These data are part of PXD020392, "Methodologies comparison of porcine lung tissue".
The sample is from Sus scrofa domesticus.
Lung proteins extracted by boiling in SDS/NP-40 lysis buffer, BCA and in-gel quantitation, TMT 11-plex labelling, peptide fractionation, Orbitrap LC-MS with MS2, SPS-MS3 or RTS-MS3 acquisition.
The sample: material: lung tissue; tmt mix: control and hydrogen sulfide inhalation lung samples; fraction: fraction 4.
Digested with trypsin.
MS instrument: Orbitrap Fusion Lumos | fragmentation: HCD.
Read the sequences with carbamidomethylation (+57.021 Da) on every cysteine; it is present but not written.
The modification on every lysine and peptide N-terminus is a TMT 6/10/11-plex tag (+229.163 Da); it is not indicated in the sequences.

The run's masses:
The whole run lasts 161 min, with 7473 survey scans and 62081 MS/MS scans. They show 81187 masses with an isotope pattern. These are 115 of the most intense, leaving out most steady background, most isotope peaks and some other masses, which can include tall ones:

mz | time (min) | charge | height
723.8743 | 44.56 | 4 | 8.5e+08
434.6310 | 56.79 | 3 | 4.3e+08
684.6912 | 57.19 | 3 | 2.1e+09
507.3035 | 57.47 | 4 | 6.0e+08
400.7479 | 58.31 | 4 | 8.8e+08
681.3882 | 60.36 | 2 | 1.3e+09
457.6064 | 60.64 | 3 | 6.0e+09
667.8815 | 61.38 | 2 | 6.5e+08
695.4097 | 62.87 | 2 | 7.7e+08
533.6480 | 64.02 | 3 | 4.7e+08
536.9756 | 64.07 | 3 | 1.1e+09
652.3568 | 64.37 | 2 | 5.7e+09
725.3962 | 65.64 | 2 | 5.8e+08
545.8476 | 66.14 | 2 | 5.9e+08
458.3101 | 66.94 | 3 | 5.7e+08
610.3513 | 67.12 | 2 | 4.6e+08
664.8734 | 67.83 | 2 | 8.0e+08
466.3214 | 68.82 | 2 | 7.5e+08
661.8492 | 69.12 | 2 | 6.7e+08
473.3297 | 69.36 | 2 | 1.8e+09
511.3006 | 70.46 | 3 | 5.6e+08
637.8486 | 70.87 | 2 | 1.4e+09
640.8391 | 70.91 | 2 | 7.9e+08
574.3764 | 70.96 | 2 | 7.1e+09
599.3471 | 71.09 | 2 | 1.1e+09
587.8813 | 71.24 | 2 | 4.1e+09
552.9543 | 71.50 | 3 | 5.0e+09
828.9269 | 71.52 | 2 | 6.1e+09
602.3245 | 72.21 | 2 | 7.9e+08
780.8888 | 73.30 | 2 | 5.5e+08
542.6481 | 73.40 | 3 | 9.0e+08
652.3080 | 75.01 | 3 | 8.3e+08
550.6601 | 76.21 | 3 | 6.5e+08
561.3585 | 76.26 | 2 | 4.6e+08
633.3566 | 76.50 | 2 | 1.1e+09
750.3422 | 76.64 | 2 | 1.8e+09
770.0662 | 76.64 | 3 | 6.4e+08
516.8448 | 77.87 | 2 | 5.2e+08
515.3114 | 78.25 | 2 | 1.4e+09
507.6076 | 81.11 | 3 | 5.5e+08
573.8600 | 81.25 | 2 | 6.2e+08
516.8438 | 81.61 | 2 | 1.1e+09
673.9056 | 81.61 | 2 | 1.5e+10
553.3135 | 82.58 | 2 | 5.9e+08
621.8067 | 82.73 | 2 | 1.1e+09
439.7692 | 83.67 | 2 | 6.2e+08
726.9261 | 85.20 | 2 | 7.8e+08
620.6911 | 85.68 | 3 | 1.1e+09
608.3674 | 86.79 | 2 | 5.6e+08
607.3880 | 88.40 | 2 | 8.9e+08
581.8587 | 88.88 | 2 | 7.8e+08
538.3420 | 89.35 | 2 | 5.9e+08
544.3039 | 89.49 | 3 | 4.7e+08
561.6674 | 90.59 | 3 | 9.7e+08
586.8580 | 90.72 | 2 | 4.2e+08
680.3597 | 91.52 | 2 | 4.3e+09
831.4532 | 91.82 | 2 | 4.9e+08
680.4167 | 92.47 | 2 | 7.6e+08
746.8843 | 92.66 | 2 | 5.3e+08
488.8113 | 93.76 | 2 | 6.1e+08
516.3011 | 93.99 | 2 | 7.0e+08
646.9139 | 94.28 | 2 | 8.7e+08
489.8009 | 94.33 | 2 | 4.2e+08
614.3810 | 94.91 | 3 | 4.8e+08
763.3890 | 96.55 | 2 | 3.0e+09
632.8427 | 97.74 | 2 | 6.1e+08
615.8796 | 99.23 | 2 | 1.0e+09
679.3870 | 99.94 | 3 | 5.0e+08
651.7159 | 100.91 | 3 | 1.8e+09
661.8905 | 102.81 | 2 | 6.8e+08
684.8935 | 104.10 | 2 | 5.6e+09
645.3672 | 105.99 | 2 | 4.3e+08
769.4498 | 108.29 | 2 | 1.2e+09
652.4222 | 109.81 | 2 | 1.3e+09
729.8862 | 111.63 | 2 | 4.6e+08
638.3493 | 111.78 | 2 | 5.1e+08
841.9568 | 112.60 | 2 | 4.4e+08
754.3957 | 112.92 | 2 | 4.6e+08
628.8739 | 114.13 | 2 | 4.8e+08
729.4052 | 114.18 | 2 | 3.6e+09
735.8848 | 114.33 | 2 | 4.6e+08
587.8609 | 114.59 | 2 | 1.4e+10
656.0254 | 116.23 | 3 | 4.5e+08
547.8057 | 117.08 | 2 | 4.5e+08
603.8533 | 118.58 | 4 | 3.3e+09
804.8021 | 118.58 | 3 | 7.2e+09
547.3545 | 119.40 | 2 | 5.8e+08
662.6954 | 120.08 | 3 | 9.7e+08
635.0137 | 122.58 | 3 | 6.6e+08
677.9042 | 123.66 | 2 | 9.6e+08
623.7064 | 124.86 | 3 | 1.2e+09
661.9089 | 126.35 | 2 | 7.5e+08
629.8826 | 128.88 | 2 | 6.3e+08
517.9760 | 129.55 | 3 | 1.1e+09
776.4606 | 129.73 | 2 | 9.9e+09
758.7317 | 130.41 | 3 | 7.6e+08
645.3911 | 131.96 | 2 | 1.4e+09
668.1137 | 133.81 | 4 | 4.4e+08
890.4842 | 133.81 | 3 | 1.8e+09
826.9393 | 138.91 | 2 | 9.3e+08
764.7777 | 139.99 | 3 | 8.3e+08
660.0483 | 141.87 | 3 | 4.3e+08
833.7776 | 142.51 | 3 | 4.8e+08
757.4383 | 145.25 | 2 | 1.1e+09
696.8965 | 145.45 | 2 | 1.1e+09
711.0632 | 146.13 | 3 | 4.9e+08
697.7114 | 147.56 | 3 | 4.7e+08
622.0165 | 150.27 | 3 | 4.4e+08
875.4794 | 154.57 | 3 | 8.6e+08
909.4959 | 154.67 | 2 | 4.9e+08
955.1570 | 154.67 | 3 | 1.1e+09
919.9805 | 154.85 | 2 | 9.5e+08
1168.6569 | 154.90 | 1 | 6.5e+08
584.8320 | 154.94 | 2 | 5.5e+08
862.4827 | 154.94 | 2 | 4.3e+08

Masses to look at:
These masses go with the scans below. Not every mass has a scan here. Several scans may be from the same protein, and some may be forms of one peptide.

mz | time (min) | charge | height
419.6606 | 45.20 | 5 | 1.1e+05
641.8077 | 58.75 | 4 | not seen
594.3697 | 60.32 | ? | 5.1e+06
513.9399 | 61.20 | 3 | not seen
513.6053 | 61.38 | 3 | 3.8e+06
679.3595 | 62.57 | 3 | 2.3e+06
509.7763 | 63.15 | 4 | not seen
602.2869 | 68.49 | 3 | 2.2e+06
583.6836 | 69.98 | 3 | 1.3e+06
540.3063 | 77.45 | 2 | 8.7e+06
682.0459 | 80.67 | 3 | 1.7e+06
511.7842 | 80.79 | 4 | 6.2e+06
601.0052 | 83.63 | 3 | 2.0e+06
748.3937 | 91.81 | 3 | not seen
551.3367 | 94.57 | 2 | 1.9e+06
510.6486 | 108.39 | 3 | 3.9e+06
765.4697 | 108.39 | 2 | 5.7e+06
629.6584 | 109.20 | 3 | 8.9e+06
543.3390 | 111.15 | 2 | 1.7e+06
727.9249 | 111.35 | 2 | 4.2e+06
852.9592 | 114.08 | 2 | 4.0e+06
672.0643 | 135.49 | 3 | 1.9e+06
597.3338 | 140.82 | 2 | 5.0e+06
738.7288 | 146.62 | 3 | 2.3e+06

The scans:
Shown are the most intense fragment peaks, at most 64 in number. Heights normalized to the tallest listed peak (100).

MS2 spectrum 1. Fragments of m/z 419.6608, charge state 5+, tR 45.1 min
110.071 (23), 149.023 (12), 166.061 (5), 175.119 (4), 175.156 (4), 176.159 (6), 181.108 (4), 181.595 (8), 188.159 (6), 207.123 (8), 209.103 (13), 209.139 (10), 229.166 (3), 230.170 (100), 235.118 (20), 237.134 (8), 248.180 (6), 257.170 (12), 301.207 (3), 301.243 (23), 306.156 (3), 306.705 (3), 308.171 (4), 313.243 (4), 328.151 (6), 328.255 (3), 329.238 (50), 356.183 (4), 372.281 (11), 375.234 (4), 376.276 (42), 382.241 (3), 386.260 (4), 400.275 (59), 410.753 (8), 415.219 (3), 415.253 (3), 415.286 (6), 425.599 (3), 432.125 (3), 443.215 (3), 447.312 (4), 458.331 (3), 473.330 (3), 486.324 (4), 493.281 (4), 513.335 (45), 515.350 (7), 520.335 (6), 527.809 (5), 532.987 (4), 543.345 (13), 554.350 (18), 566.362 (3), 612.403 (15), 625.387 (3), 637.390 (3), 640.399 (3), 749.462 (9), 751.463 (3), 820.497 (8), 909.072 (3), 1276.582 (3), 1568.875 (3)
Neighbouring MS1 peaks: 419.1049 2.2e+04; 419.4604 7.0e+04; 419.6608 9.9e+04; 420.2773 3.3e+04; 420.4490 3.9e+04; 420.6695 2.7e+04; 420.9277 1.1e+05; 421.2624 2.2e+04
Leading candidate: VAPGAGKPHAHVHK isolated at M+1
Confidence: high
Fragment matches:
* 376.276 = y1+
* 513.335 = y2+
* 257.170 = y2++
* 612.403 = y3+
* 306.705 = y3++
* 749.462 = y4+
* 375.234 = y4++
* 820.497 = y5+
* 410.753 = y5++
* 527.809 = y7++
* 532.987 = y11+++
* 329.238 = b1+
* 400.275 = b2+
* 554.350 = b4+
* 625.387 = b5+
* 520.335 = b7++
* 637.390 = b9++
* 301.243 = a1+
* 372.281 = a2+
* 181.108 = internal-HA-CO
* 207.123 = internal-PH-CO
* 209.103 = internal-HA
* 209.139 = internal-HV-CO
* 235.118 = internal-PH
* 237.134 = internal-HV
* 306.156 = internal-PHA
* 308.171 = internal-AHV
* 415.286 = internal-GK
* 443.215 = internal-PHAH
* 486.324 = internal-AGK
* 543.345 = internal-GAGK
* 640.399 = internal-PGAGK
* 110.071 = immonium H
* 230.170 = intact tag

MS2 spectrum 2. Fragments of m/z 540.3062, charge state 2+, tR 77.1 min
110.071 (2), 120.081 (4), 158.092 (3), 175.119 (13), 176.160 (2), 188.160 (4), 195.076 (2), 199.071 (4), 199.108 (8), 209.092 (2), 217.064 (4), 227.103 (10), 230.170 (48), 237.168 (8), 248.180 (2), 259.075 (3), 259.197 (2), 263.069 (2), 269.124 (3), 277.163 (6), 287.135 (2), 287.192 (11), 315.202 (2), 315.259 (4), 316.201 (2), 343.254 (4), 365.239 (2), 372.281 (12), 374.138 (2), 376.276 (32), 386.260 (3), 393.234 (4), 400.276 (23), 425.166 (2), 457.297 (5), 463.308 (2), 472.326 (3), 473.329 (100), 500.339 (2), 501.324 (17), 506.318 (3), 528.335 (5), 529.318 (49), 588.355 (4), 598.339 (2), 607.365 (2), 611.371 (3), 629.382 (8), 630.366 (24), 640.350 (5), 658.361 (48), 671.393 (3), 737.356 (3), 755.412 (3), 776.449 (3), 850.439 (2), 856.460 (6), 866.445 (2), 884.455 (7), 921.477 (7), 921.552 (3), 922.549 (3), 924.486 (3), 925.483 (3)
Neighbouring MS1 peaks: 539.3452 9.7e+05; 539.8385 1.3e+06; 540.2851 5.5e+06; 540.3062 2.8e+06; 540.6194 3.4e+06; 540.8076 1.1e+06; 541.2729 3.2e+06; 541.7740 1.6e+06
Leading candidate: INATFER
Confidence: fairly high
Fragment matches:
* 175.119 = y1+
* 737.356 = y6+
* 343.254 = b1+
* 457.297 = b2+
* 528.335 = b3+
* 629.382 = b4+
* 776.449 = b5+
* 158.092 = y1-NH3+
* 287.135 = y2-NH3+
* 611.371 = b4-H2O+
* 315.259 = a1+
* 500.339 = a3+
* 120.081 = immonium F
* 230.170 = intact tag
Probable second peptide in the scan: GLEEPEM(ox)DPK [z=3] - y1+ 376.276, b2+ 400.276, y2+ 473.329, b3+ 529.318, y3+ 588.355, b4+ 658.361, b5+ 755.412, b6+ 884.455

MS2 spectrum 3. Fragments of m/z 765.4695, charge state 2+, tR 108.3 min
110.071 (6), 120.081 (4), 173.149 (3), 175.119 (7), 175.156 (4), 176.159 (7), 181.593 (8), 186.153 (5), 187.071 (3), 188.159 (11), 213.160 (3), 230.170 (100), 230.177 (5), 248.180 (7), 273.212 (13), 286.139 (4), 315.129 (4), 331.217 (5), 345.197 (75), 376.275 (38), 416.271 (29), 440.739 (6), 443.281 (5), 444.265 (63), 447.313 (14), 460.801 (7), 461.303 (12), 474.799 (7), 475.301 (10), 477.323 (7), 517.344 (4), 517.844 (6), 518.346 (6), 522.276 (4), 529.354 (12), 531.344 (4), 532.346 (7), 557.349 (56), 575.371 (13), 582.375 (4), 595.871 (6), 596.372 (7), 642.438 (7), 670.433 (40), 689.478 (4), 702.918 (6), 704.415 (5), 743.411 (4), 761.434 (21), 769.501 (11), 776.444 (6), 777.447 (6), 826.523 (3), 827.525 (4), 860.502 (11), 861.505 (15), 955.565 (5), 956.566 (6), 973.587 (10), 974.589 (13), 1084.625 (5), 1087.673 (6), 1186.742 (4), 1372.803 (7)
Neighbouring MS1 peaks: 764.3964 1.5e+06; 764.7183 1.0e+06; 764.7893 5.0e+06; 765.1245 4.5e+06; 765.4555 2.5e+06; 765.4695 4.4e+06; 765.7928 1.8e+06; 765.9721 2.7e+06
Leading candidate: DVILVGEQAK
Confidence: high
Fragment matches:
* 376.275 = y1+
* 447.313 = y2+
* 575.371 = y3+
* 704.415 = y4+
* 761.434 = y5+
* 860.502 = y6+
* 973.587 = y7+
* 345.197 = b1+
* 444.265 = b2+
* 557.349 = b3+
* 670.433 = b4+
* 769.501 = b5+
* 826.523 = b6+
* 955.565 = b7+
* 956.566 = y7-NH3+
* 416.271 = a2+
* 529.354 = a3+
* 642.438 = a4+
* 187.071 = internal-GE
* 213.160 = internal-VI
* 286.139 = internal-VGE
* 315.129 = internal-GEQ
* 230.170 = intact tag

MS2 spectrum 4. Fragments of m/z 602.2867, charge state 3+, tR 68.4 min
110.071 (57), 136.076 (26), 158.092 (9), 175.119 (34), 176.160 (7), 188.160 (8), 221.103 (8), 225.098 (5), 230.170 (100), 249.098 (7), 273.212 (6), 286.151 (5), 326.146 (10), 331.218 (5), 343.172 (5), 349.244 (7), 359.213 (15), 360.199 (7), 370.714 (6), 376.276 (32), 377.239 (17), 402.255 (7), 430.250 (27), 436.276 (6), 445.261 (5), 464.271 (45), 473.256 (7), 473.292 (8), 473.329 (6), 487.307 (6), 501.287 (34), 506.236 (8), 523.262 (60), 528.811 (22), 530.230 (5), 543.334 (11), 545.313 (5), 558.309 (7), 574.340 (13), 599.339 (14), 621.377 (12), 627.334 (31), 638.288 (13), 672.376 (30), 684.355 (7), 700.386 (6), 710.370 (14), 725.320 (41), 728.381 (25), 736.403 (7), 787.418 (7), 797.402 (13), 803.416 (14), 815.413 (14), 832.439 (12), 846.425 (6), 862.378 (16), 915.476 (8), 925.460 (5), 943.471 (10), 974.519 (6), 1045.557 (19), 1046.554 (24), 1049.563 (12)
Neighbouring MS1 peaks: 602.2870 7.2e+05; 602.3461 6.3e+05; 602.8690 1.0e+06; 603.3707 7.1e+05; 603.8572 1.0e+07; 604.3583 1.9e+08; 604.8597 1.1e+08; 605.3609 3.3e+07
Leading candidate: FSYTSQHSDYGQR
Confidence: high
Fragment matches:
* 175.119 = y1+
* 360.199 = y3+
* 523.262 = y4+
* 638.288 = y5+
* 725.320 = y6+
* 862.378 = y7+
* 377.239 = b1+
* 464.271 = b2+
* 627.334 = b3+
* 728.381 = b4+
* 815.413 = b5+
* 943.471 = b6+
* 158.092 = y1-NH3+
* 286.151 = y2-NH3+
* 343.172 = y3-NH3+
* 506.236 = y4-NH3+
* 530.230 = y9-H2O++
* 710.370 = b4-H2O+
* 797.402 = b5-H2O+
* 925.460 = b6-H2O+
* 349.244 = a1+
* 436.276 = a2+
* 599.339 = a3+
* 700.386 = a4+
* 787.418 = a5+
* 915.476 = a6+
* 225.098 = internal-HS
* 110.071 = immonium H
* 136.076 = immonium Y
* 230.170 = intact tag

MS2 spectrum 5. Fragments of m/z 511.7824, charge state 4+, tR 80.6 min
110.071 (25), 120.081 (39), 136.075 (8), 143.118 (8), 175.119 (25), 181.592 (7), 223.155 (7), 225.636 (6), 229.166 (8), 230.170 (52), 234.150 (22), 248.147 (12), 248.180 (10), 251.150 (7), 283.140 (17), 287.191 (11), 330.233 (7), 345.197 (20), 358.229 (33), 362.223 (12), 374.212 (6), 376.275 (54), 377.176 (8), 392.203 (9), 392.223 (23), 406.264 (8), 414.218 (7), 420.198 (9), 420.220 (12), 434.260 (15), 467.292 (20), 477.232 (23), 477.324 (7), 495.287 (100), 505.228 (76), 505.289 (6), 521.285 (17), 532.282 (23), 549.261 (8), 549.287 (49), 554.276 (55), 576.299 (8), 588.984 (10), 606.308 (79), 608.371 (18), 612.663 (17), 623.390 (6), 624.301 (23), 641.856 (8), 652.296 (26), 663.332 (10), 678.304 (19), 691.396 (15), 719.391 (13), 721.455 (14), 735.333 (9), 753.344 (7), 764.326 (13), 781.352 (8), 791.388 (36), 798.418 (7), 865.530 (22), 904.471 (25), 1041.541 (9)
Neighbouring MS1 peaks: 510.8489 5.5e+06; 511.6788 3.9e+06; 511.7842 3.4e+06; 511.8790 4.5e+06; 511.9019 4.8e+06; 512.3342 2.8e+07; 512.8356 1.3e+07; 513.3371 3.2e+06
Leading candidate: QHIIPGQHLLEESGTR
Confidence: high
Fragment matches:
* 175.119 = y1+
* 420.220 = y4+
* 549.261 = y5+
* 678.304 = y6+
* 791.388 = y7+
* 904.471 = y8+
* 358.229 = b1+
* 495.287 = b2+
* 248.147 = b2++
* 608.371 = b3+
* 721.455 = b4+
* 330.233 = a1+
* 467.292 = a2+
* 283.140 = internal-PGQ
* 420.198 = internal-PGQH
* 110.071 = immonium H
* 230.170 = intact tag

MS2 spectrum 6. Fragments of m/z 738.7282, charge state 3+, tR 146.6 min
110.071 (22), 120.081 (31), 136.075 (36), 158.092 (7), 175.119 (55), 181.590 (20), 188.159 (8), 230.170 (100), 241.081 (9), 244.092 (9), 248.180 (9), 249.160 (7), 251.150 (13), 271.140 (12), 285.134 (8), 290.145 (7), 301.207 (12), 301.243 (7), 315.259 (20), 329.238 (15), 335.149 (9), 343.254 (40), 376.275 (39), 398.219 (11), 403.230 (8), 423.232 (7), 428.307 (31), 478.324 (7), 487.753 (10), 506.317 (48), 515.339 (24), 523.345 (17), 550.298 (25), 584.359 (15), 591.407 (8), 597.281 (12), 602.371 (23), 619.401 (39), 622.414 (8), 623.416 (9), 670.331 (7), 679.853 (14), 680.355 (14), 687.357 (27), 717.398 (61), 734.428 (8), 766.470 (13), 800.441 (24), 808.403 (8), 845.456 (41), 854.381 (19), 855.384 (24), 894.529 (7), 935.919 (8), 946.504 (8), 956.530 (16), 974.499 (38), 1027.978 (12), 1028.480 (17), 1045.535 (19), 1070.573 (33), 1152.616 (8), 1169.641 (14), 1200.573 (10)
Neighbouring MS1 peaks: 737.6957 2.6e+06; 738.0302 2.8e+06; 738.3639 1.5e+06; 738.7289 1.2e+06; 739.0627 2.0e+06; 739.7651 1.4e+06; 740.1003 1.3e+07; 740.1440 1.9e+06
Leading candidate: VVSSDQEAVNGVLHFIDR
Confidence: high
Fragment matches:
* 175.119 = y1+
* 290.145 = y2+
* 403.230 = y3+
* 550.298 = y4+
* 687.357 = y5+
* 800.441 = y6+
* 956.530 = y8+
* 1070.573 = y9+
* 1169.641 = y10+
* 329.238 = b1+
* 428.307 = b2+
* 515.339 = b3+
* 602.371 = b4+
* 717.398 = b5+
* 845.456 = b6+
* 974.499 = b7+
* 1045.535 = b8+
* 158.092 = y1-NH3+
* 670.331 = y5-NH3+
* 1152.616 = y10-NH3+
* 584.359 = b4-H2O+
* 301.243 = a1+
* 946.504 = a7+
* 244.092 = internal-DQ
* 251.150 = internal-LH
* 271.140 = internal-VNG
* 285.134 = internal-HF
* 398.219 = internal-LHF
* 110.071 = immonium H
* 120.081 = immonium F
* 230.170 = intact tag

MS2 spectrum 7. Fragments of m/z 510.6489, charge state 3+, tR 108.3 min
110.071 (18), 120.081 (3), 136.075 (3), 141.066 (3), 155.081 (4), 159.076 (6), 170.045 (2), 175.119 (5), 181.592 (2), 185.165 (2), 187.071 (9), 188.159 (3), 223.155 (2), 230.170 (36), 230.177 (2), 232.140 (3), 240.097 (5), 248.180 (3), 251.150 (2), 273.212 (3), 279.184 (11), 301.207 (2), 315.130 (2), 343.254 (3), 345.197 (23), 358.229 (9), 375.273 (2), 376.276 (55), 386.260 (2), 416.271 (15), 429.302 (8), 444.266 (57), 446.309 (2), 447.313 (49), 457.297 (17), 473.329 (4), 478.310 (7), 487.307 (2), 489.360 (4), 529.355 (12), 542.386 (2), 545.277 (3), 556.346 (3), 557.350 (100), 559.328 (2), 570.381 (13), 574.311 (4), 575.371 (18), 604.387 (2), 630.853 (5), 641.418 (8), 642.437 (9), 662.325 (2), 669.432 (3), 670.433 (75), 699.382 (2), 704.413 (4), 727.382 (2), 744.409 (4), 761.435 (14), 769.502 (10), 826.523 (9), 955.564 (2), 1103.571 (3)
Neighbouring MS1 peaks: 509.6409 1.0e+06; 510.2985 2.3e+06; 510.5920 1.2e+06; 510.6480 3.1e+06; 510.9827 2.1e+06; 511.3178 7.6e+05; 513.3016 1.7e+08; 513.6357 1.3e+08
The same neutral mass as scan 3, at another charge and at about the same time. The peaks in common include scan 3's b5+, b6+, b7+, y1+, y2+, y3+, y4+ and y5+.
Leading candidate: DVILVGEQAK
Confidence: high
Fragment matches:
* 376.276 = y1+
* 447.313 = y2+
* 575.371 = y3+
* 704.413 = y4+
* 761.435 = y5+
* 345.197 = b1+
* 444.266 = b2+
* 557.350 = b3+
* 670.433 = b4+
* 769.502 = b5+
* 826.523 = b6+
* 955.564 = b7+
* 429.302 = y2-H2O+
* 744.409 = y5-NH3+
* 416.271 = a2+
* 529.355 = a3+
* 642.437 = a4+
* 159.076 = internal-GE-CO
* 187.071 = internal-GE
* 315.130 = internal-GEQ
* 230.170 = intact tag
Probable second peptide in the scan: AGVLAHLEEERDLK [z=4] - b2+ 358.229, b3+ 457.297, y2+ 489.360, b4+ 570.381, y3+ 604.387, b5+ 641.418

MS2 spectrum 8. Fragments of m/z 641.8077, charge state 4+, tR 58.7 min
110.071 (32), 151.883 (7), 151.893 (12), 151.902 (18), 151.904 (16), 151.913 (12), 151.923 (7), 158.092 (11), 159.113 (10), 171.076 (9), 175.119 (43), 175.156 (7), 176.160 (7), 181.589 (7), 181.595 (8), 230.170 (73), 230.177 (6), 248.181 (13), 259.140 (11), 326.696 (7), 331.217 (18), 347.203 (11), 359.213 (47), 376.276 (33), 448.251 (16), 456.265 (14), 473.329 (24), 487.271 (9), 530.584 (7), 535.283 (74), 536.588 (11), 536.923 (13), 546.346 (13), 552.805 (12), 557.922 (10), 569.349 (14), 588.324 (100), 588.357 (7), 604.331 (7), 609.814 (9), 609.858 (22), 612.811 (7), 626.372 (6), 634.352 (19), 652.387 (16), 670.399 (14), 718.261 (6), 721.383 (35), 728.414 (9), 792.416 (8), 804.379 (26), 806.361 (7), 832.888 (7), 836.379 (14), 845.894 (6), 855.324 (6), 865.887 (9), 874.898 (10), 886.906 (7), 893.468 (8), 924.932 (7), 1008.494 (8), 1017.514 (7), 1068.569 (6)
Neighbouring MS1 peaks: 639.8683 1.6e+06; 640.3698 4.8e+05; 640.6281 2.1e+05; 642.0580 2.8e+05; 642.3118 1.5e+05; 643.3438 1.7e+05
Leading candidate: EPLTM(ox)HSDREDDTASVSTATR
Confidence: high
Fragment matches:
* 175.119 = y1+
* 347.203 = y3+
* 448.251 = y4+
* 535.283 = y5+
* 634.352 = y6+
* 721.383 = y7+
* 792.416 = y8+
* 893.468 = y9+
* 1008.494 = y10+
* 359.213 = b1+
* 456.265 = b2+
* 569.349 = b3+
* 670.399 = b4+
* 836.379 = b12++
* 557.922 = b12+++
* 886.906 = b13++
* 158.092 = y1-NH3+
* 259.140 = y2-NH3+
* 865.887 = y16-NH3++
* 652.387 = b4-H2O+
* 331.217 = a1+
* 110.071 = immonium H
* 230.170 = intact tag

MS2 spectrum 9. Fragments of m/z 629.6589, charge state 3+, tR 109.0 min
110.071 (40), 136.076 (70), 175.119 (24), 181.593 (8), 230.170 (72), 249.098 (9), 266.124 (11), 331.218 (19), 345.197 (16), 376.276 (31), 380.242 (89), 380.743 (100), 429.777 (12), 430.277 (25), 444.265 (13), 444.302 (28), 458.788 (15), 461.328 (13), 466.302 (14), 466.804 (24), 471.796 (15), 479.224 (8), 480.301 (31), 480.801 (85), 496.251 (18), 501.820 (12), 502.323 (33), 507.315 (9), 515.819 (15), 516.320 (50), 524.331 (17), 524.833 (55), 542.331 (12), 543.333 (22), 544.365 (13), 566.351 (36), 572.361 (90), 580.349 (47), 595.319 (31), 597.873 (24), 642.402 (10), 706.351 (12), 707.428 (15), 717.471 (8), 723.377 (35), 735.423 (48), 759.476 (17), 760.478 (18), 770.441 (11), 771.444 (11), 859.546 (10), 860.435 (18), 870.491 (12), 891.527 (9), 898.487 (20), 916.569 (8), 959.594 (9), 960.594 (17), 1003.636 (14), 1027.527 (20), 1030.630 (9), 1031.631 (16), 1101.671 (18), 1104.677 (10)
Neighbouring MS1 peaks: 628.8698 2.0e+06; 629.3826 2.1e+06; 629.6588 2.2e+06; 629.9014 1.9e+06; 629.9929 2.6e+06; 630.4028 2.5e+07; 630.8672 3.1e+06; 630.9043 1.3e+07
Leading candidate: TLQYYEHQVTGYR
Confidence: high
Fragment matches:
* 175.119 = y1+
* 496.251 = y4+
* 595.319 = y5+
* 723.377 = y6+
* 860.435 = y7+
* 331.218 = b1+
* 444.302 = b2+
* 572.361 = b3+
* 735.423 = b4+
* 898.487 = b5+
* 1027.527 = b6+
* 479.224 = y4-NH3+
* 706.351 = y6-NH3+
* 544.365 = a3+
* 707.428 = a4+
* 870.491 = a5+
* 110.071 = immonium H
* 136.076 = immonium Y
* 230.170 = intact tag

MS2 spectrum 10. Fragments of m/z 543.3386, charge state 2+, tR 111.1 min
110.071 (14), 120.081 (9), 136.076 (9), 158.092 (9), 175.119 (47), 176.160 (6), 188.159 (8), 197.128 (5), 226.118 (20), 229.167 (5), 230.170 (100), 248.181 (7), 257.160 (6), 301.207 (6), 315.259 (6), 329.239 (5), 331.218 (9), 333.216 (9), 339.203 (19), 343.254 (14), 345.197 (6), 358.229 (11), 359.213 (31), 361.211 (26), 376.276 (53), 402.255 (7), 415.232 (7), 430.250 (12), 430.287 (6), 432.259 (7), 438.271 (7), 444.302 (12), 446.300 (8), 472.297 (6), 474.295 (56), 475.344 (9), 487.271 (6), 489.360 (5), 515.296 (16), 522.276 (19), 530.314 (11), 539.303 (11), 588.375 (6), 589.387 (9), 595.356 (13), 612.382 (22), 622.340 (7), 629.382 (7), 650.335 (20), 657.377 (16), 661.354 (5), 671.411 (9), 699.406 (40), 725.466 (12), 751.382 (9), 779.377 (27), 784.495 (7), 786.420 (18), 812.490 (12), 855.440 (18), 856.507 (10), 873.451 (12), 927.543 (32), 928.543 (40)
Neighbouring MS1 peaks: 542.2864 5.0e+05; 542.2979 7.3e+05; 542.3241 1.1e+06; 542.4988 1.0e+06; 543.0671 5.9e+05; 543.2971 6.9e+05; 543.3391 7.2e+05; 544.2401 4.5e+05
Leading candidate: MLPQLVR
Confidence: high
Fragment matches:
* 175.119 = y1+
* 612.382 = y5+
* 725.466 = y6+
* 361.211 = b1+
* 474.295 = b2+
* 699.406 = b4+
* 812.490 = b5+
* 158.092 = y1-NH3+
* 257.160 = y2-NH3+
* 595.356 = y5-NH3+
* 333.216 = a1+
* 446.300 = a2+
* 671.411 = a4+
* 784.495 = a5+
* 339.203 = internal-LPQ
* 438.271 = internal-PQLV
* 230.170 = intact tag

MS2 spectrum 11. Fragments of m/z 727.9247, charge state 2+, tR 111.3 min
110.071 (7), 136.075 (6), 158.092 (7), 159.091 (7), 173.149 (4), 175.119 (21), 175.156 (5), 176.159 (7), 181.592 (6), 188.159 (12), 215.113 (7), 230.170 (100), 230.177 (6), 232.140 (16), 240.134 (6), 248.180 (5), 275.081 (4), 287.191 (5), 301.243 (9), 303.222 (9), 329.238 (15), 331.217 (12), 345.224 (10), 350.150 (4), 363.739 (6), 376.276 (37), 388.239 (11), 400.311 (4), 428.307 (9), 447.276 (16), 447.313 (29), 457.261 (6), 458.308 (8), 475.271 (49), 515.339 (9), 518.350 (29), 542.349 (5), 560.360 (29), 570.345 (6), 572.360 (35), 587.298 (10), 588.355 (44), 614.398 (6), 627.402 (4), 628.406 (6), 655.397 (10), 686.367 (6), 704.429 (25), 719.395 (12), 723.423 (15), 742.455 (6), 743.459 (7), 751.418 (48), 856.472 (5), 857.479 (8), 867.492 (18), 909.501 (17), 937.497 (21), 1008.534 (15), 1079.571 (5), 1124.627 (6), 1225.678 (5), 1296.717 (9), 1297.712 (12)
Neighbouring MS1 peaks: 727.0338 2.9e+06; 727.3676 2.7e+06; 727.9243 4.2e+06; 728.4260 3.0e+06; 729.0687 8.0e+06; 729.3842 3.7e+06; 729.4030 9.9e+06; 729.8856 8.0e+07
Leading candidate: TGSIYWAAK
Confidence: high
Fragment matches:
* 376.276 = y1+
* 447.313 = y2+
* 518.350 = y3+
* 704.429 = y4+
* 867.492 = y5+
* 1124.627 = y8+
* 331.217 = b1+
* 388.239 = b2+
* 475.271 = b3+
* 588.355 = b4+
* 751.418 = b5+
* 937.497 = b6+
* 1008.534 = b7+
* 1079.571 = b8+
* 457.261 = b3-H2O+
* 570.345 = b4-H2O+
* 303.222 = a1+
* 447.276 = a3+
* 560.360 = a4+
* 723.423 = a5+
* 909.501 = a6+
* 350.150 = internal-YW
* 136.075 = immonium Y
* 159.091 = immonium W
* 230.170 = intact tag
Probable second peptide in the scan: VVSGM(ox)VNCNDDQGVLLGR [z=3] - y1+ 175.119, y2+ 232.140, y3+ 345.224, b2+ 428.307, y4+ 458.308, b3+ 515.339, b4+ 572.360, y6+ 614.398, b5+ 719.395, y7+ 742.455, y8+ 857.479

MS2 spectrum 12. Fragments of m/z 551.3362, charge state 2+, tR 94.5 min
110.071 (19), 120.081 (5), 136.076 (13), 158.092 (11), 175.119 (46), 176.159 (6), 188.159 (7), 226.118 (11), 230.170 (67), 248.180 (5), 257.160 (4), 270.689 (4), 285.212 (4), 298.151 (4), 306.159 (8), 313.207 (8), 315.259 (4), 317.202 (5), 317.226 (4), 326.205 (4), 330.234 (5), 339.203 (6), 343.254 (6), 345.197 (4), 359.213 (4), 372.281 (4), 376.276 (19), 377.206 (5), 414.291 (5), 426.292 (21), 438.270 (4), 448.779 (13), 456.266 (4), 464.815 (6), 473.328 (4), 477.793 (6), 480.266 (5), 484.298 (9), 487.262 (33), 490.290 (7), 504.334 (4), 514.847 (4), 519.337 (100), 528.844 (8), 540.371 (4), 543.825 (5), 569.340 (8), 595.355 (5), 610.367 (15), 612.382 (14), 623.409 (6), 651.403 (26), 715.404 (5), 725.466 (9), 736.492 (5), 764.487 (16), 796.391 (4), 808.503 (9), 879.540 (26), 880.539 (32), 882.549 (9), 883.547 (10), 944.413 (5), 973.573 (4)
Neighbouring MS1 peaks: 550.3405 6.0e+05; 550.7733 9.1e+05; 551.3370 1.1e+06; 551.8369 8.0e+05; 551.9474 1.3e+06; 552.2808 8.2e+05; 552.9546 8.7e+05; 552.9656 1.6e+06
Compared with scan 10, this peptide measures about 16.00 Da heavier. Recurring here: scan 10's y1+, y5+ and y6+. Moved by the same mass: scan 10's b1+ to 377.206, b2+ to 490.290, b4+ to 715.404.
Leading candidate: M(ox)LPQLVR
Confidence: fairly high
Fragment matches:
* 175.119 = y1+
* 612.382 = y5+
* 725.466 = y6+
* 377.206 = b1+
* 490.290 = b2+
* 715.404 = b4+
* 158.092 = y1-NH3+
* 257.160 = y2-NH3+
* 595.355 = y5-NH3+
* 426.292 = b2-CH4SO+
* 651.403 = b4-CH4SO+
* 764.487 = b5-CH4SO+
* 519.337 = parent-CH4SO++
* 230.170 = intact tag

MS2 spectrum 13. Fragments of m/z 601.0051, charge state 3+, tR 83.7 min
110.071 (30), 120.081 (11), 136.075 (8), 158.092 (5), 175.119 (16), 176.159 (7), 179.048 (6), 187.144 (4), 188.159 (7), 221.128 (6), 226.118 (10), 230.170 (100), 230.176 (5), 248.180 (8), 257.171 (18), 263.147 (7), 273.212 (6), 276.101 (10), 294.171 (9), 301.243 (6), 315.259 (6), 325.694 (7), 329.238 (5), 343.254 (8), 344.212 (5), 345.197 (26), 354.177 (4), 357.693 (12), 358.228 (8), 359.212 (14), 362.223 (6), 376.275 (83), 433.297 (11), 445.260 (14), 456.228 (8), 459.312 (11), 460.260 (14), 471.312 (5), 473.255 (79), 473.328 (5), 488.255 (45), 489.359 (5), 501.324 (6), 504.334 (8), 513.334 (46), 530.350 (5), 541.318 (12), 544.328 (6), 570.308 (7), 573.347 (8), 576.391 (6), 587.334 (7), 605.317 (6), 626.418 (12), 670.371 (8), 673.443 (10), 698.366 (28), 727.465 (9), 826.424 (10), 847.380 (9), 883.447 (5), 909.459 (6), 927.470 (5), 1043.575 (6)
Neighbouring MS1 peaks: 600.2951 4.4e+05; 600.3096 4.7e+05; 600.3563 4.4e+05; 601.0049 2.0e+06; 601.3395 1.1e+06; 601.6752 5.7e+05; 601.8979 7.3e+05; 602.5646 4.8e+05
Leading candidate: DQPQQTFTIHK
Confidence: high
Fragment matches:
* 376.275 = y1+
* 513.334 = y2+
* 257.171 = y2++
* 626.418 = y3+
* 727.465 = y4+
* 345.197 = b1+
* 473.255 = b2+
* 570.308 = b3+
* 698.366 = b4+
* 826.424 = b5+
* 927.470 = b6+
* 456.228 = b2-NH3+
* 909.459 = b6-H2O+
* 445.260 = a2+
* 670.371 = a4+
* 226.118 = internal-QP
* 354.177 = internal-QPQ
* 110.071 = immonium H
* 120.081 = immonium F
* 230.170 = intact tag

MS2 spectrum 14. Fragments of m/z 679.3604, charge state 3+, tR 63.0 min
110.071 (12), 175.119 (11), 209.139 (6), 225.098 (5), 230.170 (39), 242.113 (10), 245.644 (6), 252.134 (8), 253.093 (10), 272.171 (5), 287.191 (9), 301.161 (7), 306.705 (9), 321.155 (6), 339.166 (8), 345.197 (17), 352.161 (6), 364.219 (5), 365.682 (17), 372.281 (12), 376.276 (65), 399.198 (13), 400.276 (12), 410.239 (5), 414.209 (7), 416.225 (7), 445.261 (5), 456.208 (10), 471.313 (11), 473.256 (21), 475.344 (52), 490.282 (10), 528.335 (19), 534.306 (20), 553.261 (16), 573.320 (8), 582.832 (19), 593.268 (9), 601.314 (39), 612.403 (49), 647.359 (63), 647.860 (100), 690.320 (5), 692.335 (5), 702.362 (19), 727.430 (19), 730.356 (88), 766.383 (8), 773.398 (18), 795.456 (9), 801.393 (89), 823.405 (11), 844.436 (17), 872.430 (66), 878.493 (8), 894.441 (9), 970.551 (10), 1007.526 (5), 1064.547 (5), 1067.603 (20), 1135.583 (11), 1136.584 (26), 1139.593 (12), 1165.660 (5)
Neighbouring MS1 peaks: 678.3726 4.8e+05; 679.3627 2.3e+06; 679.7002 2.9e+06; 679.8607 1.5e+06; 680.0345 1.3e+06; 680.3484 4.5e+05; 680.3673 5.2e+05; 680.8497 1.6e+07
Leading candidate: DQQEAAPPGSVDHVK
Confidence: fairly high
Fragment matches:
* 376.276 = y1+
* 475.344 = y2+
* 612.403 = y3+
* 306.705 = y3++
* 727.430 = y4+
* 364.219 = y4++
* 970.551 = y7+
* 1067.603 = y8+
* 534.306 = y8++
* 582.832 = y9++
* 345.197 = b1+
* 473.256 = b2+
* 601.314 = b3+
* 730.356 = b4+
* 801.393 = b5+
* 872.430 = b6+
* 445.261 = a2+
* 573.320 = a3+
* 702.362 = a4+
* 773.398 = a5+
* 844.436 = a6+
* 225.098 = internal-DH-CO
* 242.113 = internal-PGS
* 252.134 = internal-PPG
* 253.093 = internal-DH
* 339.166 = internal-PPGS
* 352.161 = internal-VDH
* 456.208 = internal-PGSVD
* 553.261 = internal-PPGSVD
* 593.268 = internal-PGSVDH
* 110.071 = immonium H
* 230.170 = intact tag

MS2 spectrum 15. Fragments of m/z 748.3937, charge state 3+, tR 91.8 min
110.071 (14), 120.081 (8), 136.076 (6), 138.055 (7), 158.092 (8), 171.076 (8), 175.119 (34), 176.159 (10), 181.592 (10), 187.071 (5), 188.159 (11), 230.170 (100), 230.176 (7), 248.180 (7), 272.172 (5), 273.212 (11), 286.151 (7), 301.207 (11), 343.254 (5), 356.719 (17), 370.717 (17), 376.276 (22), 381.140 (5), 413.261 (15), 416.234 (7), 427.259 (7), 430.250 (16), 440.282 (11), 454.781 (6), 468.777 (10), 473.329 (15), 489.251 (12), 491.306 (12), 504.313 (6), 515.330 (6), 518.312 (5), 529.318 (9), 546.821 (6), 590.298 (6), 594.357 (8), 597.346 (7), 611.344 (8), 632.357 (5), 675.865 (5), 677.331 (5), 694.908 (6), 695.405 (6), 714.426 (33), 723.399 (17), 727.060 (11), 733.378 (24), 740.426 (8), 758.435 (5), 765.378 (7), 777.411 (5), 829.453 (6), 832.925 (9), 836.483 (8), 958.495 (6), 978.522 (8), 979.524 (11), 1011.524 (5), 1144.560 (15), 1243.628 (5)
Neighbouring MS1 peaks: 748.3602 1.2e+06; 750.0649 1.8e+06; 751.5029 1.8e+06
Leading candidate: ARPGELM(ox)VGEEDAQIVQR
Confidence: high
Fragment matches:
* 175.119 = y1+
* 515.330 = y4+
* 714.426 = y6+
* 829.453 = y7+
* 958.495 = y8+
* 1144.560 = y10+
* 1243.628 = y11+
* 301.207 = b1+
* 740.426 = b5+
* 370.717 = b5++
* 427.259 = b6++
* 765.378 = b12++
* 158.092 = y1-NH3+
* 286.151 = y2-NH3+
* 440.282 = b2-NH3+
* 594.357 = b4-NH3+
* 723.399 = b5-NH3+
* 836.483 = b6-NH3+
* 273.212 = a1+
* 727.060 = parent-CH4SO+++
* 230.170 = intact tag

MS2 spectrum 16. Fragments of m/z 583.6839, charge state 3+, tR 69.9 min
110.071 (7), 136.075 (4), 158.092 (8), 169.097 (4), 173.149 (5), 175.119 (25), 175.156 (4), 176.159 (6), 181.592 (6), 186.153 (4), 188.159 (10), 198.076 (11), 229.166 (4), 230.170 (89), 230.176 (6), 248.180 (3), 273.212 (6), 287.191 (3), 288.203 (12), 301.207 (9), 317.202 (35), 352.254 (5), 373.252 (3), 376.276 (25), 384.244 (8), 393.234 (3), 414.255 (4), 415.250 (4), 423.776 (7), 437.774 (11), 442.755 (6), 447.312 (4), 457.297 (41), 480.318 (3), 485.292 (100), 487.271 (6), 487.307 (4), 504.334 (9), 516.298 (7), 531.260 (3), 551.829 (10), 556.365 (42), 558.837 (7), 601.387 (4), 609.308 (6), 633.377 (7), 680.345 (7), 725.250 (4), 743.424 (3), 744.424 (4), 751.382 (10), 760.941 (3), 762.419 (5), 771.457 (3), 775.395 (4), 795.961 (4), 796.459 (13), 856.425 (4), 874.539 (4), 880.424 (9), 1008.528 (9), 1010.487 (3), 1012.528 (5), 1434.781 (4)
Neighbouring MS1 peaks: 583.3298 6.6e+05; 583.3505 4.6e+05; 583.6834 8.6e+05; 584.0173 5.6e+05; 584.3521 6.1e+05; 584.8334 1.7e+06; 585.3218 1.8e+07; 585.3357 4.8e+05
Leading candidate: SKAELEEQK
Confidence: high
Fragment matches:
* 376.276 = y1+
* 504.334 = y2+
* 633.377 = y3+
* 762.419 = y4+
* 317.202 = b1+
* 373.252 = b3++
* 874.539 = b4+
* 437.774 = b4++
* 558.837 = b6++
* 487.307 = y2-NH3+
* 230.170 = intact tag
Probable second peptide in the scan: YSEAAELR [z=2] - y1+ 175.119, y2+ 288.203, b3+ 609.308, b4+ 680.345, b5+ 751.382, y7+ 775.395, b6+ 880.424

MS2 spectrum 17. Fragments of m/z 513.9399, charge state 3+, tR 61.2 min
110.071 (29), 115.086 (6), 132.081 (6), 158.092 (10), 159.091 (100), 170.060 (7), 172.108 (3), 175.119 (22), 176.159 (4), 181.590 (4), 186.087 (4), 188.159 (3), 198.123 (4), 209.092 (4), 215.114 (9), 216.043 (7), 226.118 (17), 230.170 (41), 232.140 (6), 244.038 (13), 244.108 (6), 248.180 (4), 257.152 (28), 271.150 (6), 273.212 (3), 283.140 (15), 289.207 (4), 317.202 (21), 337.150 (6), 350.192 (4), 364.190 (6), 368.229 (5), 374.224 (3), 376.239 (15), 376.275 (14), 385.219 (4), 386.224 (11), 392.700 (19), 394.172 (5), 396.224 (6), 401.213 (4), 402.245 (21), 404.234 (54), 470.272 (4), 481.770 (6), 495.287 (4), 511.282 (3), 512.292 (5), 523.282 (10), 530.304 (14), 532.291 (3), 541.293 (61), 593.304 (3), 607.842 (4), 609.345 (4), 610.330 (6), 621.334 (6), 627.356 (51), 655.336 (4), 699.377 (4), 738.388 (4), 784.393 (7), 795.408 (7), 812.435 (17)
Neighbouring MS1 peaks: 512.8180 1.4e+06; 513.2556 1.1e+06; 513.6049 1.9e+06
Leading candidate: SSHWGQPQGLGR isolated at M+1
Confidence: high
Fragment matches:
* 175.119 = y1+
* 232.140 = y2+
* 402.245 = y4+
* 530.304 = y5+
* 627.356 = y6+
* 812.435 = y8+
* 317.202 = b1+
* 404.234 = b2+
* 541.293 = b3+
* 271.150 = b3++
* 364.190 = b4++
* 784.393 = b5+
* 392.700 = b5++
* 158.092 = y1-NH3+
* 215.114 = y2-NH3+
* 385.219 = y4-NH3+
* 610.330 = y6-NH3+
* 738.388 = y7-NH3+
* 795.408 = y8-NH3+
* 386.224 = b2-H2O+
* 523.282 = b3-H2O+
* 289.207 = a1+
* 376.239 = a2+
* 186.087 = internal-GQ
* 198.123 = internal-QP-CO
* 226.118 = internal-QP
* 244.108 = internal-WG
* 283.140 = internal-GQP
* 396.224 = internal-PQGL
* 110.071 = immonium H
* 159.091 = immonium W
* 230.170 = intact tag

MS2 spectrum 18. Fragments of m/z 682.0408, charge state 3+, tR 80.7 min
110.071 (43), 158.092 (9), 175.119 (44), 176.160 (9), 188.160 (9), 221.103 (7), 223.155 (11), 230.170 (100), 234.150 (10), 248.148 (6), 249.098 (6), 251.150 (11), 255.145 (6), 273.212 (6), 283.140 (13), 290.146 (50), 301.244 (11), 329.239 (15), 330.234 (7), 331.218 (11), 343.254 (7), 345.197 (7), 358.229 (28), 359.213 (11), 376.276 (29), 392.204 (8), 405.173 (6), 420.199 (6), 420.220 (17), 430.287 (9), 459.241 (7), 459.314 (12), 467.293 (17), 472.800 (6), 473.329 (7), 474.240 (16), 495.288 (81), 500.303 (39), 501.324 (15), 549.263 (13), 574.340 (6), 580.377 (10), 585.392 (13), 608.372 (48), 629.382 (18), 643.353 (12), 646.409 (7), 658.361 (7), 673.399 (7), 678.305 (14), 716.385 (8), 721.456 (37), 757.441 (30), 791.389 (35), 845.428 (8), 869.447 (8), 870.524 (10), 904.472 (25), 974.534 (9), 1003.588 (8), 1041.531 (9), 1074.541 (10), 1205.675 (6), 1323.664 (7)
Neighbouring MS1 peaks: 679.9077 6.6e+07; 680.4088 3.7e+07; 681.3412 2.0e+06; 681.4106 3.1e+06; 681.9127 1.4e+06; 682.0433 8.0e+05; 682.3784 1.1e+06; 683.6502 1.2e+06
The same neutral mass as scan 5, at another charge and at about the same time. The peaks in common include that scan's b3+, b4+, y1+, y4+, y5+, y6+, y7+ and y8+.
Leading candidate: QHIIPGQHLLEESGTR
Confidence: high
Fragment matches:
* 175.119 = y1+
* 420.220 = y4+
* 549.263 = y5+
* 678.305 = y6+
* 791.389 = y7+
* 904.472 = y8+
* 1041.531 = y9+
* 1323.664 = y12+
* 358.229 = b1+
* 495.288 = b2+
* 248.148 = b2++
* 608.372 = b3+
* 721.456 = b4+
* 1003.588 = b7+
* 158.092 = y1-NH3+
* 330.234 = a1+
* 467.293 = a2+
* 580.377 = a3+
* 223.155 = internal-HI-CO
* 251.150 = internal-HI
* 283.140 = internal-PGQ
* 420.199 = internal-PGQH
* 110.071 = immonium H
* 230.170 = intact tag

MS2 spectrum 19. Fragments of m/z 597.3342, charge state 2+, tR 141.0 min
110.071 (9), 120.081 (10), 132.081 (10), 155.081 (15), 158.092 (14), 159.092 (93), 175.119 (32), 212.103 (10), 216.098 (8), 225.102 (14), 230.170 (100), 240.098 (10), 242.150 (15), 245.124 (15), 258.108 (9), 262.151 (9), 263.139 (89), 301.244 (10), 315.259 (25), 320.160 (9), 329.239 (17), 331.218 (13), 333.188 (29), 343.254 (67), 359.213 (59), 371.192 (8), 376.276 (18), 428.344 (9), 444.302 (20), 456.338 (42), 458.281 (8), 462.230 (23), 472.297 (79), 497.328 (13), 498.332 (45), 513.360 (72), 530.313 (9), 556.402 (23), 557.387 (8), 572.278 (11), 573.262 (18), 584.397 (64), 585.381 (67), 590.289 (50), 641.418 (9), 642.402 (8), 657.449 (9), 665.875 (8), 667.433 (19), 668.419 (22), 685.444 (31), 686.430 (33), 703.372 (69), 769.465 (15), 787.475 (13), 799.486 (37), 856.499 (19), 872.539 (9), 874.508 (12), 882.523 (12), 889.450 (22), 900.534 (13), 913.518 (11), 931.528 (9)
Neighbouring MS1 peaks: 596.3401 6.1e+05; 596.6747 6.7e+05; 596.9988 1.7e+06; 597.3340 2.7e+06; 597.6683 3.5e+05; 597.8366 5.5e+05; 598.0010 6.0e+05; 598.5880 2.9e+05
Leading candidate: EILTTSGPF
Confidence: high
Fragment matches:
* 263.139 = y2+
* 320.160 = y3+
* 359.213 = b1+
* 472.297 = b2+
* 585.381 = b3+
* 686.430 = b4+
* 787.475 = b5+
* 874.508 = b6+
* 931.528 = b7+
* 668.419 = b4-H2O+
* 769.465 = b5-H2O+
* 856.499 = b6-H2O+
* 913.518 = b7-H2O+
* 331.218 = a1+
* 444.302 = a2+
* 557.387 = a3+
* 120.081 = immonium F
* 230.170 = intact tag

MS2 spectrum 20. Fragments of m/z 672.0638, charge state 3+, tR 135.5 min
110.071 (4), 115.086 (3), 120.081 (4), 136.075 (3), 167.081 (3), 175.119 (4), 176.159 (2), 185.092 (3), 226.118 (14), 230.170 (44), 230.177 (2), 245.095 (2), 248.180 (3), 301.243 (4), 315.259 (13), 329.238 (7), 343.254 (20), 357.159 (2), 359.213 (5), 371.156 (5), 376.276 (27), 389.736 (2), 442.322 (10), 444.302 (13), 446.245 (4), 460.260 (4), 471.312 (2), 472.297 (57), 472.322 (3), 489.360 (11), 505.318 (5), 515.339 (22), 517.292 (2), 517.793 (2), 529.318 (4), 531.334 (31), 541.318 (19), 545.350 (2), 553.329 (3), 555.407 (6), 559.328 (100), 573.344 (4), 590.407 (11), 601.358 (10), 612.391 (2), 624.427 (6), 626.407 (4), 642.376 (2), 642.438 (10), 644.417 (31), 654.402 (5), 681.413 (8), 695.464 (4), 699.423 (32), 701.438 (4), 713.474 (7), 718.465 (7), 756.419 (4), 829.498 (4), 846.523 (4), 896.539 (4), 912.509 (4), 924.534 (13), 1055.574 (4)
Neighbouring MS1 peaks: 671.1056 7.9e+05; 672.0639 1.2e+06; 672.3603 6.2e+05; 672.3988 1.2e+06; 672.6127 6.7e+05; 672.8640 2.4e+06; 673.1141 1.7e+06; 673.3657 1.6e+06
Leading candidate: LTAPSPQMIQQTLK
Confidence: high
Fragment matches:
* 376.276 = y1+
* 489.360 = y2+
* 590.407 = y3+
* 718.465 = y4+
* 846.523 = y5+
* 343.254 = b1+
* 444.302 = b2+
* 515.339 = b3+
* 612.391 = b4+
* 699.423 = b5+
* 924.534 = b7+
* 1055.574 = b8+
* 701.438 = y4-NH3+
* 829.498 = y5-NH3+
* 681.413 = b5-H2O+
* 315.259 = a1+
* 896.539 = a7+
* 357.159 = internal-PQM
* 230.170 = intact tag

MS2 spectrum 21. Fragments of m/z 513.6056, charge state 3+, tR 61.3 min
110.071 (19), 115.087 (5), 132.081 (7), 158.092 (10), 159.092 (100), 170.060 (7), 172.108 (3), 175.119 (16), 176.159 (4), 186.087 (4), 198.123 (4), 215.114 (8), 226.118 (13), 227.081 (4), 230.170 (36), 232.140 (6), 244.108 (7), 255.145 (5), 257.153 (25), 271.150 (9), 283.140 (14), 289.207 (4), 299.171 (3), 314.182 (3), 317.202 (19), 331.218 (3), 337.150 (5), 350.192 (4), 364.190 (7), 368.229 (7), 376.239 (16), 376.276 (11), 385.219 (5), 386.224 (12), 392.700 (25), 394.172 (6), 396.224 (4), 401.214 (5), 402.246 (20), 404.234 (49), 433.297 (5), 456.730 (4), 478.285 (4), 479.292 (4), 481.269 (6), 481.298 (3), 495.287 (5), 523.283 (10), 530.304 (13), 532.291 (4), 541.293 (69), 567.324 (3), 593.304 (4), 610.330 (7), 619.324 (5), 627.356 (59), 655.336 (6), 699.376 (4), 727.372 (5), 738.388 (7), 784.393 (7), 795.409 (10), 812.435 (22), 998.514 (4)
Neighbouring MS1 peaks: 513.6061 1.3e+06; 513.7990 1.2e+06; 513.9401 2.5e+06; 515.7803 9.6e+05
Leading candidate: SSHWGQPQGLGR
Confidence: high
Fragment matches:
* 175.119 = y1+
* 232.140 = y2+
* 402.246 = y4+
* 530.304 = y5+
* 627.356 = y6+
* 314.182 = y6++
* 812.435 = y8+
* 998.514 = y9+
* 317.202 = b1+
* 404.234 = b2+
* 541.293 = b3+
* 271.150 = b3++
* 727.372 = b4+
* 364.190 = b4++
* 784.393 = b5+
* 392.700 = b5++
* 456.730 = b6++
* 158.092 = y1-NH3+
* 215.114 = y2-NH3+
* 385.219 = y4-NH3+
* 610.330 = y6-NH3+
* 738.388 = y7-NH3+
* 795.409 = y8-NH3+
* 386.224 = b2-H2O+
* 523.283 = b3-H2O+
* 289.207 = a1+
* 376.239 = a2+
* 699.376 = a4+
* 186.087 = internal-GQ
* 198.123 = internal-QP-CO
* 226.118 = internal-QP
* 244.108 = internal-WG
* 283.140 = internal-GQP
* 299.171 = internal-QGL
* 396.224 = internal-PQGL
* 110.071 = immonium H
* 159.092 = immonium W
* 230.170 = intact tag

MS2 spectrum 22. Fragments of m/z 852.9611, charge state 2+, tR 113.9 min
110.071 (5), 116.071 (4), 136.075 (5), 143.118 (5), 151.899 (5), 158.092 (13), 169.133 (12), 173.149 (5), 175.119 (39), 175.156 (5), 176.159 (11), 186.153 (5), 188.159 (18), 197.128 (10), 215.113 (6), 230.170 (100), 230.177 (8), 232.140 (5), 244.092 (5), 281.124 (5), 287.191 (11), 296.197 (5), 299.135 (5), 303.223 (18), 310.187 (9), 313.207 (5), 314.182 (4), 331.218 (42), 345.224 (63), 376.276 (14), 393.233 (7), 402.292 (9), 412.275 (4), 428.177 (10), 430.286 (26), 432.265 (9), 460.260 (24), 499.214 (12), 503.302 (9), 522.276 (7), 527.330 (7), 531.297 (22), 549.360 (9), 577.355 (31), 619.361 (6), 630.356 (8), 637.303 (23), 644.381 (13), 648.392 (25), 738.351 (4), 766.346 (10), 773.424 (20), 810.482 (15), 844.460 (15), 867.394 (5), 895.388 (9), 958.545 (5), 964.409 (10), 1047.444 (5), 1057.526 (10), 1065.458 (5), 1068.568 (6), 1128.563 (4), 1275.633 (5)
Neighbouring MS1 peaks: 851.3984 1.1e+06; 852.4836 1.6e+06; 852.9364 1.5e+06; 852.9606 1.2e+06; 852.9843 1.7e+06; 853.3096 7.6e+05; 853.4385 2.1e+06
Leading candidate: TVFAPSNEAVDGLR
Confidence: high
Fragment matches:
* 175.119 = y1+
* 345.224 = y3+
* 630.356 = y6+
* 1057.526 = y10+
* 1128.563 = y11+
* 1275.633 = y12+
* 331.218 = b1+
* 430.286 = b2+
* 577.355 = b3+
* 648.392 = b4+
* 158.092 = y1-NH3+
* 412.275 = b2-H2O+
* 303.223 = a1+
* 402.292 = a2+
* 549.360 = a3+
* 244.092 = internal-NE
* 281.124 = internal-PSN-H2O
* 299.135 = internal-PSN
* 428.177 = internal-PSNE
* 499.214 = internal-PSNEA
* 230.170 = intact tag

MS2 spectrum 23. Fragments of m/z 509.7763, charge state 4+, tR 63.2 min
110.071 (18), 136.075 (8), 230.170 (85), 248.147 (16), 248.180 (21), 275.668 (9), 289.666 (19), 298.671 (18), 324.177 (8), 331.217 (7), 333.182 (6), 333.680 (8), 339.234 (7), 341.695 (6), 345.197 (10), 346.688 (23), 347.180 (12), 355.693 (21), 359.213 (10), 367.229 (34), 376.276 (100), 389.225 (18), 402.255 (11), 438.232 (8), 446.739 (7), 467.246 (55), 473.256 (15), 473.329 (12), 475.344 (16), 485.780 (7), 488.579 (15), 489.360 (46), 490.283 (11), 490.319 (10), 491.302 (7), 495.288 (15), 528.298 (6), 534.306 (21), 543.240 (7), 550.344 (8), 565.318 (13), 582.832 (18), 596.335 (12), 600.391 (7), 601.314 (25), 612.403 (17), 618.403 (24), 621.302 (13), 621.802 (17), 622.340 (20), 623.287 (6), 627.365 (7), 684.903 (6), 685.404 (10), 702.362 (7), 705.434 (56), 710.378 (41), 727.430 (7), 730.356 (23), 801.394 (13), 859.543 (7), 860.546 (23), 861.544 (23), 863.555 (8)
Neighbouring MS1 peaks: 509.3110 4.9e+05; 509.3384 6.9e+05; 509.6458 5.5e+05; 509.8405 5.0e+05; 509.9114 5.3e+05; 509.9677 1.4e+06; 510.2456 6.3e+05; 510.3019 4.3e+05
Same neutral mass as scan 14, in a different charge state and at about the same time. Recurring here: that scan's b4+, b5+, y1+, y2+, y3+, y4+, y8++ and y9++.
Leading candidate: DQQEAAPPGSVDHVK
Confidence: high
Fragment matches:
* 376.276 = y1+
* 475.344 = y2+
* 612.403 = y3+
* 727.430 = y4+
* 485.780 = y7++
* 534.306 = y8++
* 582.832 = y9++
* 345.197 = b1+
* 473.256 = b2+
* 601.314 = b3+
* 730.356 = b4+
* 801.394 = b5+
* 702.362 = a4+
* 438.232 = internal-PPGSV
* 110.071 = immonium H
* 230.170 = intact tag
Probable second peptide in the scan: HQTNISELK [z=3] - y2+ 489.360, b2+ 495.288, b3+ 596.335, y3+ 618.403, y4+ 705.434, b4+ 710.378

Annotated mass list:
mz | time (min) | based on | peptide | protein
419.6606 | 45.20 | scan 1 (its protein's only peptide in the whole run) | VAPGAGKPHAHVHK isolated at M+1 | inositol-polyphosphate 5-phosphatase (A0A480L6F1) (rests on one peptide)
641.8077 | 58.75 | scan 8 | EPLTM(ox)HSDREDDTASVSTATR | KIRREL1
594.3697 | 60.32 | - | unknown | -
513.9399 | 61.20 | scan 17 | SSHWGQPQGLGR isolated at M+1 | STAB1
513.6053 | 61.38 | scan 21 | SSHWGQPQGLGR | STAB1
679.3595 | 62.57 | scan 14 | DQQEAAPPGSVDHVK | CGN
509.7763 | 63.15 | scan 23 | DQQEAAPPGSVDHVK | CGN
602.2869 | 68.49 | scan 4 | FSYTSQHSDYGQR | KIRREL1
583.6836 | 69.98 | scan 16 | SKAELEEQK | CGN
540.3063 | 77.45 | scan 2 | INATFER | GUCY1A2
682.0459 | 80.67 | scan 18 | QHIIPGQHLLEESGTR | STAB1
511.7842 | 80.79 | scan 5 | QHIIPGQHLLEESGTR | STAB1
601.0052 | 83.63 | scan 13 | DQPQQTFTIHK | STAB1
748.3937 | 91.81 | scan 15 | ARPGELM(ox)VGEEDAQIVQR | STAB1
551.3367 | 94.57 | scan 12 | M(ox)LPQLVR | STAB1
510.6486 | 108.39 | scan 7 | DVILVGEQAK | GUCY1A2
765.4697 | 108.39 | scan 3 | DVILVGEQAK | GUCY1A2
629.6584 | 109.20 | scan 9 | TLQYYEHQVTGYR | GUCY1A2
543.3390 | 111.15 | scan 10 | MLPQLVR | STAB1
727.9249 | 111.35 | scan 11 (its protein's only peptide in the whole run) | TGSIYWAAK | Dolichyl-diphosphooligosaccharide--protein glycosyltransferase subunit STT3A (A0A8D0WGL9) (rests on one peptide)
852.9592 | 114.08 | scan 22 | TVFAPSNEAVDGLR | STAB1
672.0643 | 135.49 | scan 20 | LTAPSPQMIQQTLK | GUCY1A2
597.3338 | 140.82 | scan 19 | EILTTSGPF | STAB1
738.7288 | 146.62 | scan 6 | VVSSDQEAVNGVLHFIDR | STAB1

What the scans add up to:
- Scans 2, 3, 7, 9 and 20: 4 peptides of Guanylate cyclase soluble subunit alpha-2 (GUCY1A2, A0A4X1V6P0). These scans cover residues 100-113, 115-127, 374-380 and 454-463 of its 735 residues.
- Scans 4 and 8: 2 peptides of Kin of IRRE-like protein 1 (KIRREL1, A0A480EKD7). These scans cover residues 562-582 and 752-764 of its 773 residues.
- Scans 5, 6, 10, 12, 13, 15, 17, 18, 19, 21 and 22: 8 peptides of Stabilin 1 (STAB1, A0A8D1P0C5). These scans cover residues 404-412, 435-450, 479-489, 554-567, 1059-1065, 1701-1718, 1843-1860 and 1945-1956 of its 2582 residues.
- Scans 14, 16 and 23: 2 peptides of Cingulin (CGN, A0A8D1RBR8). These scans cover residues 297-311 and 829-837 of its 1196 residues.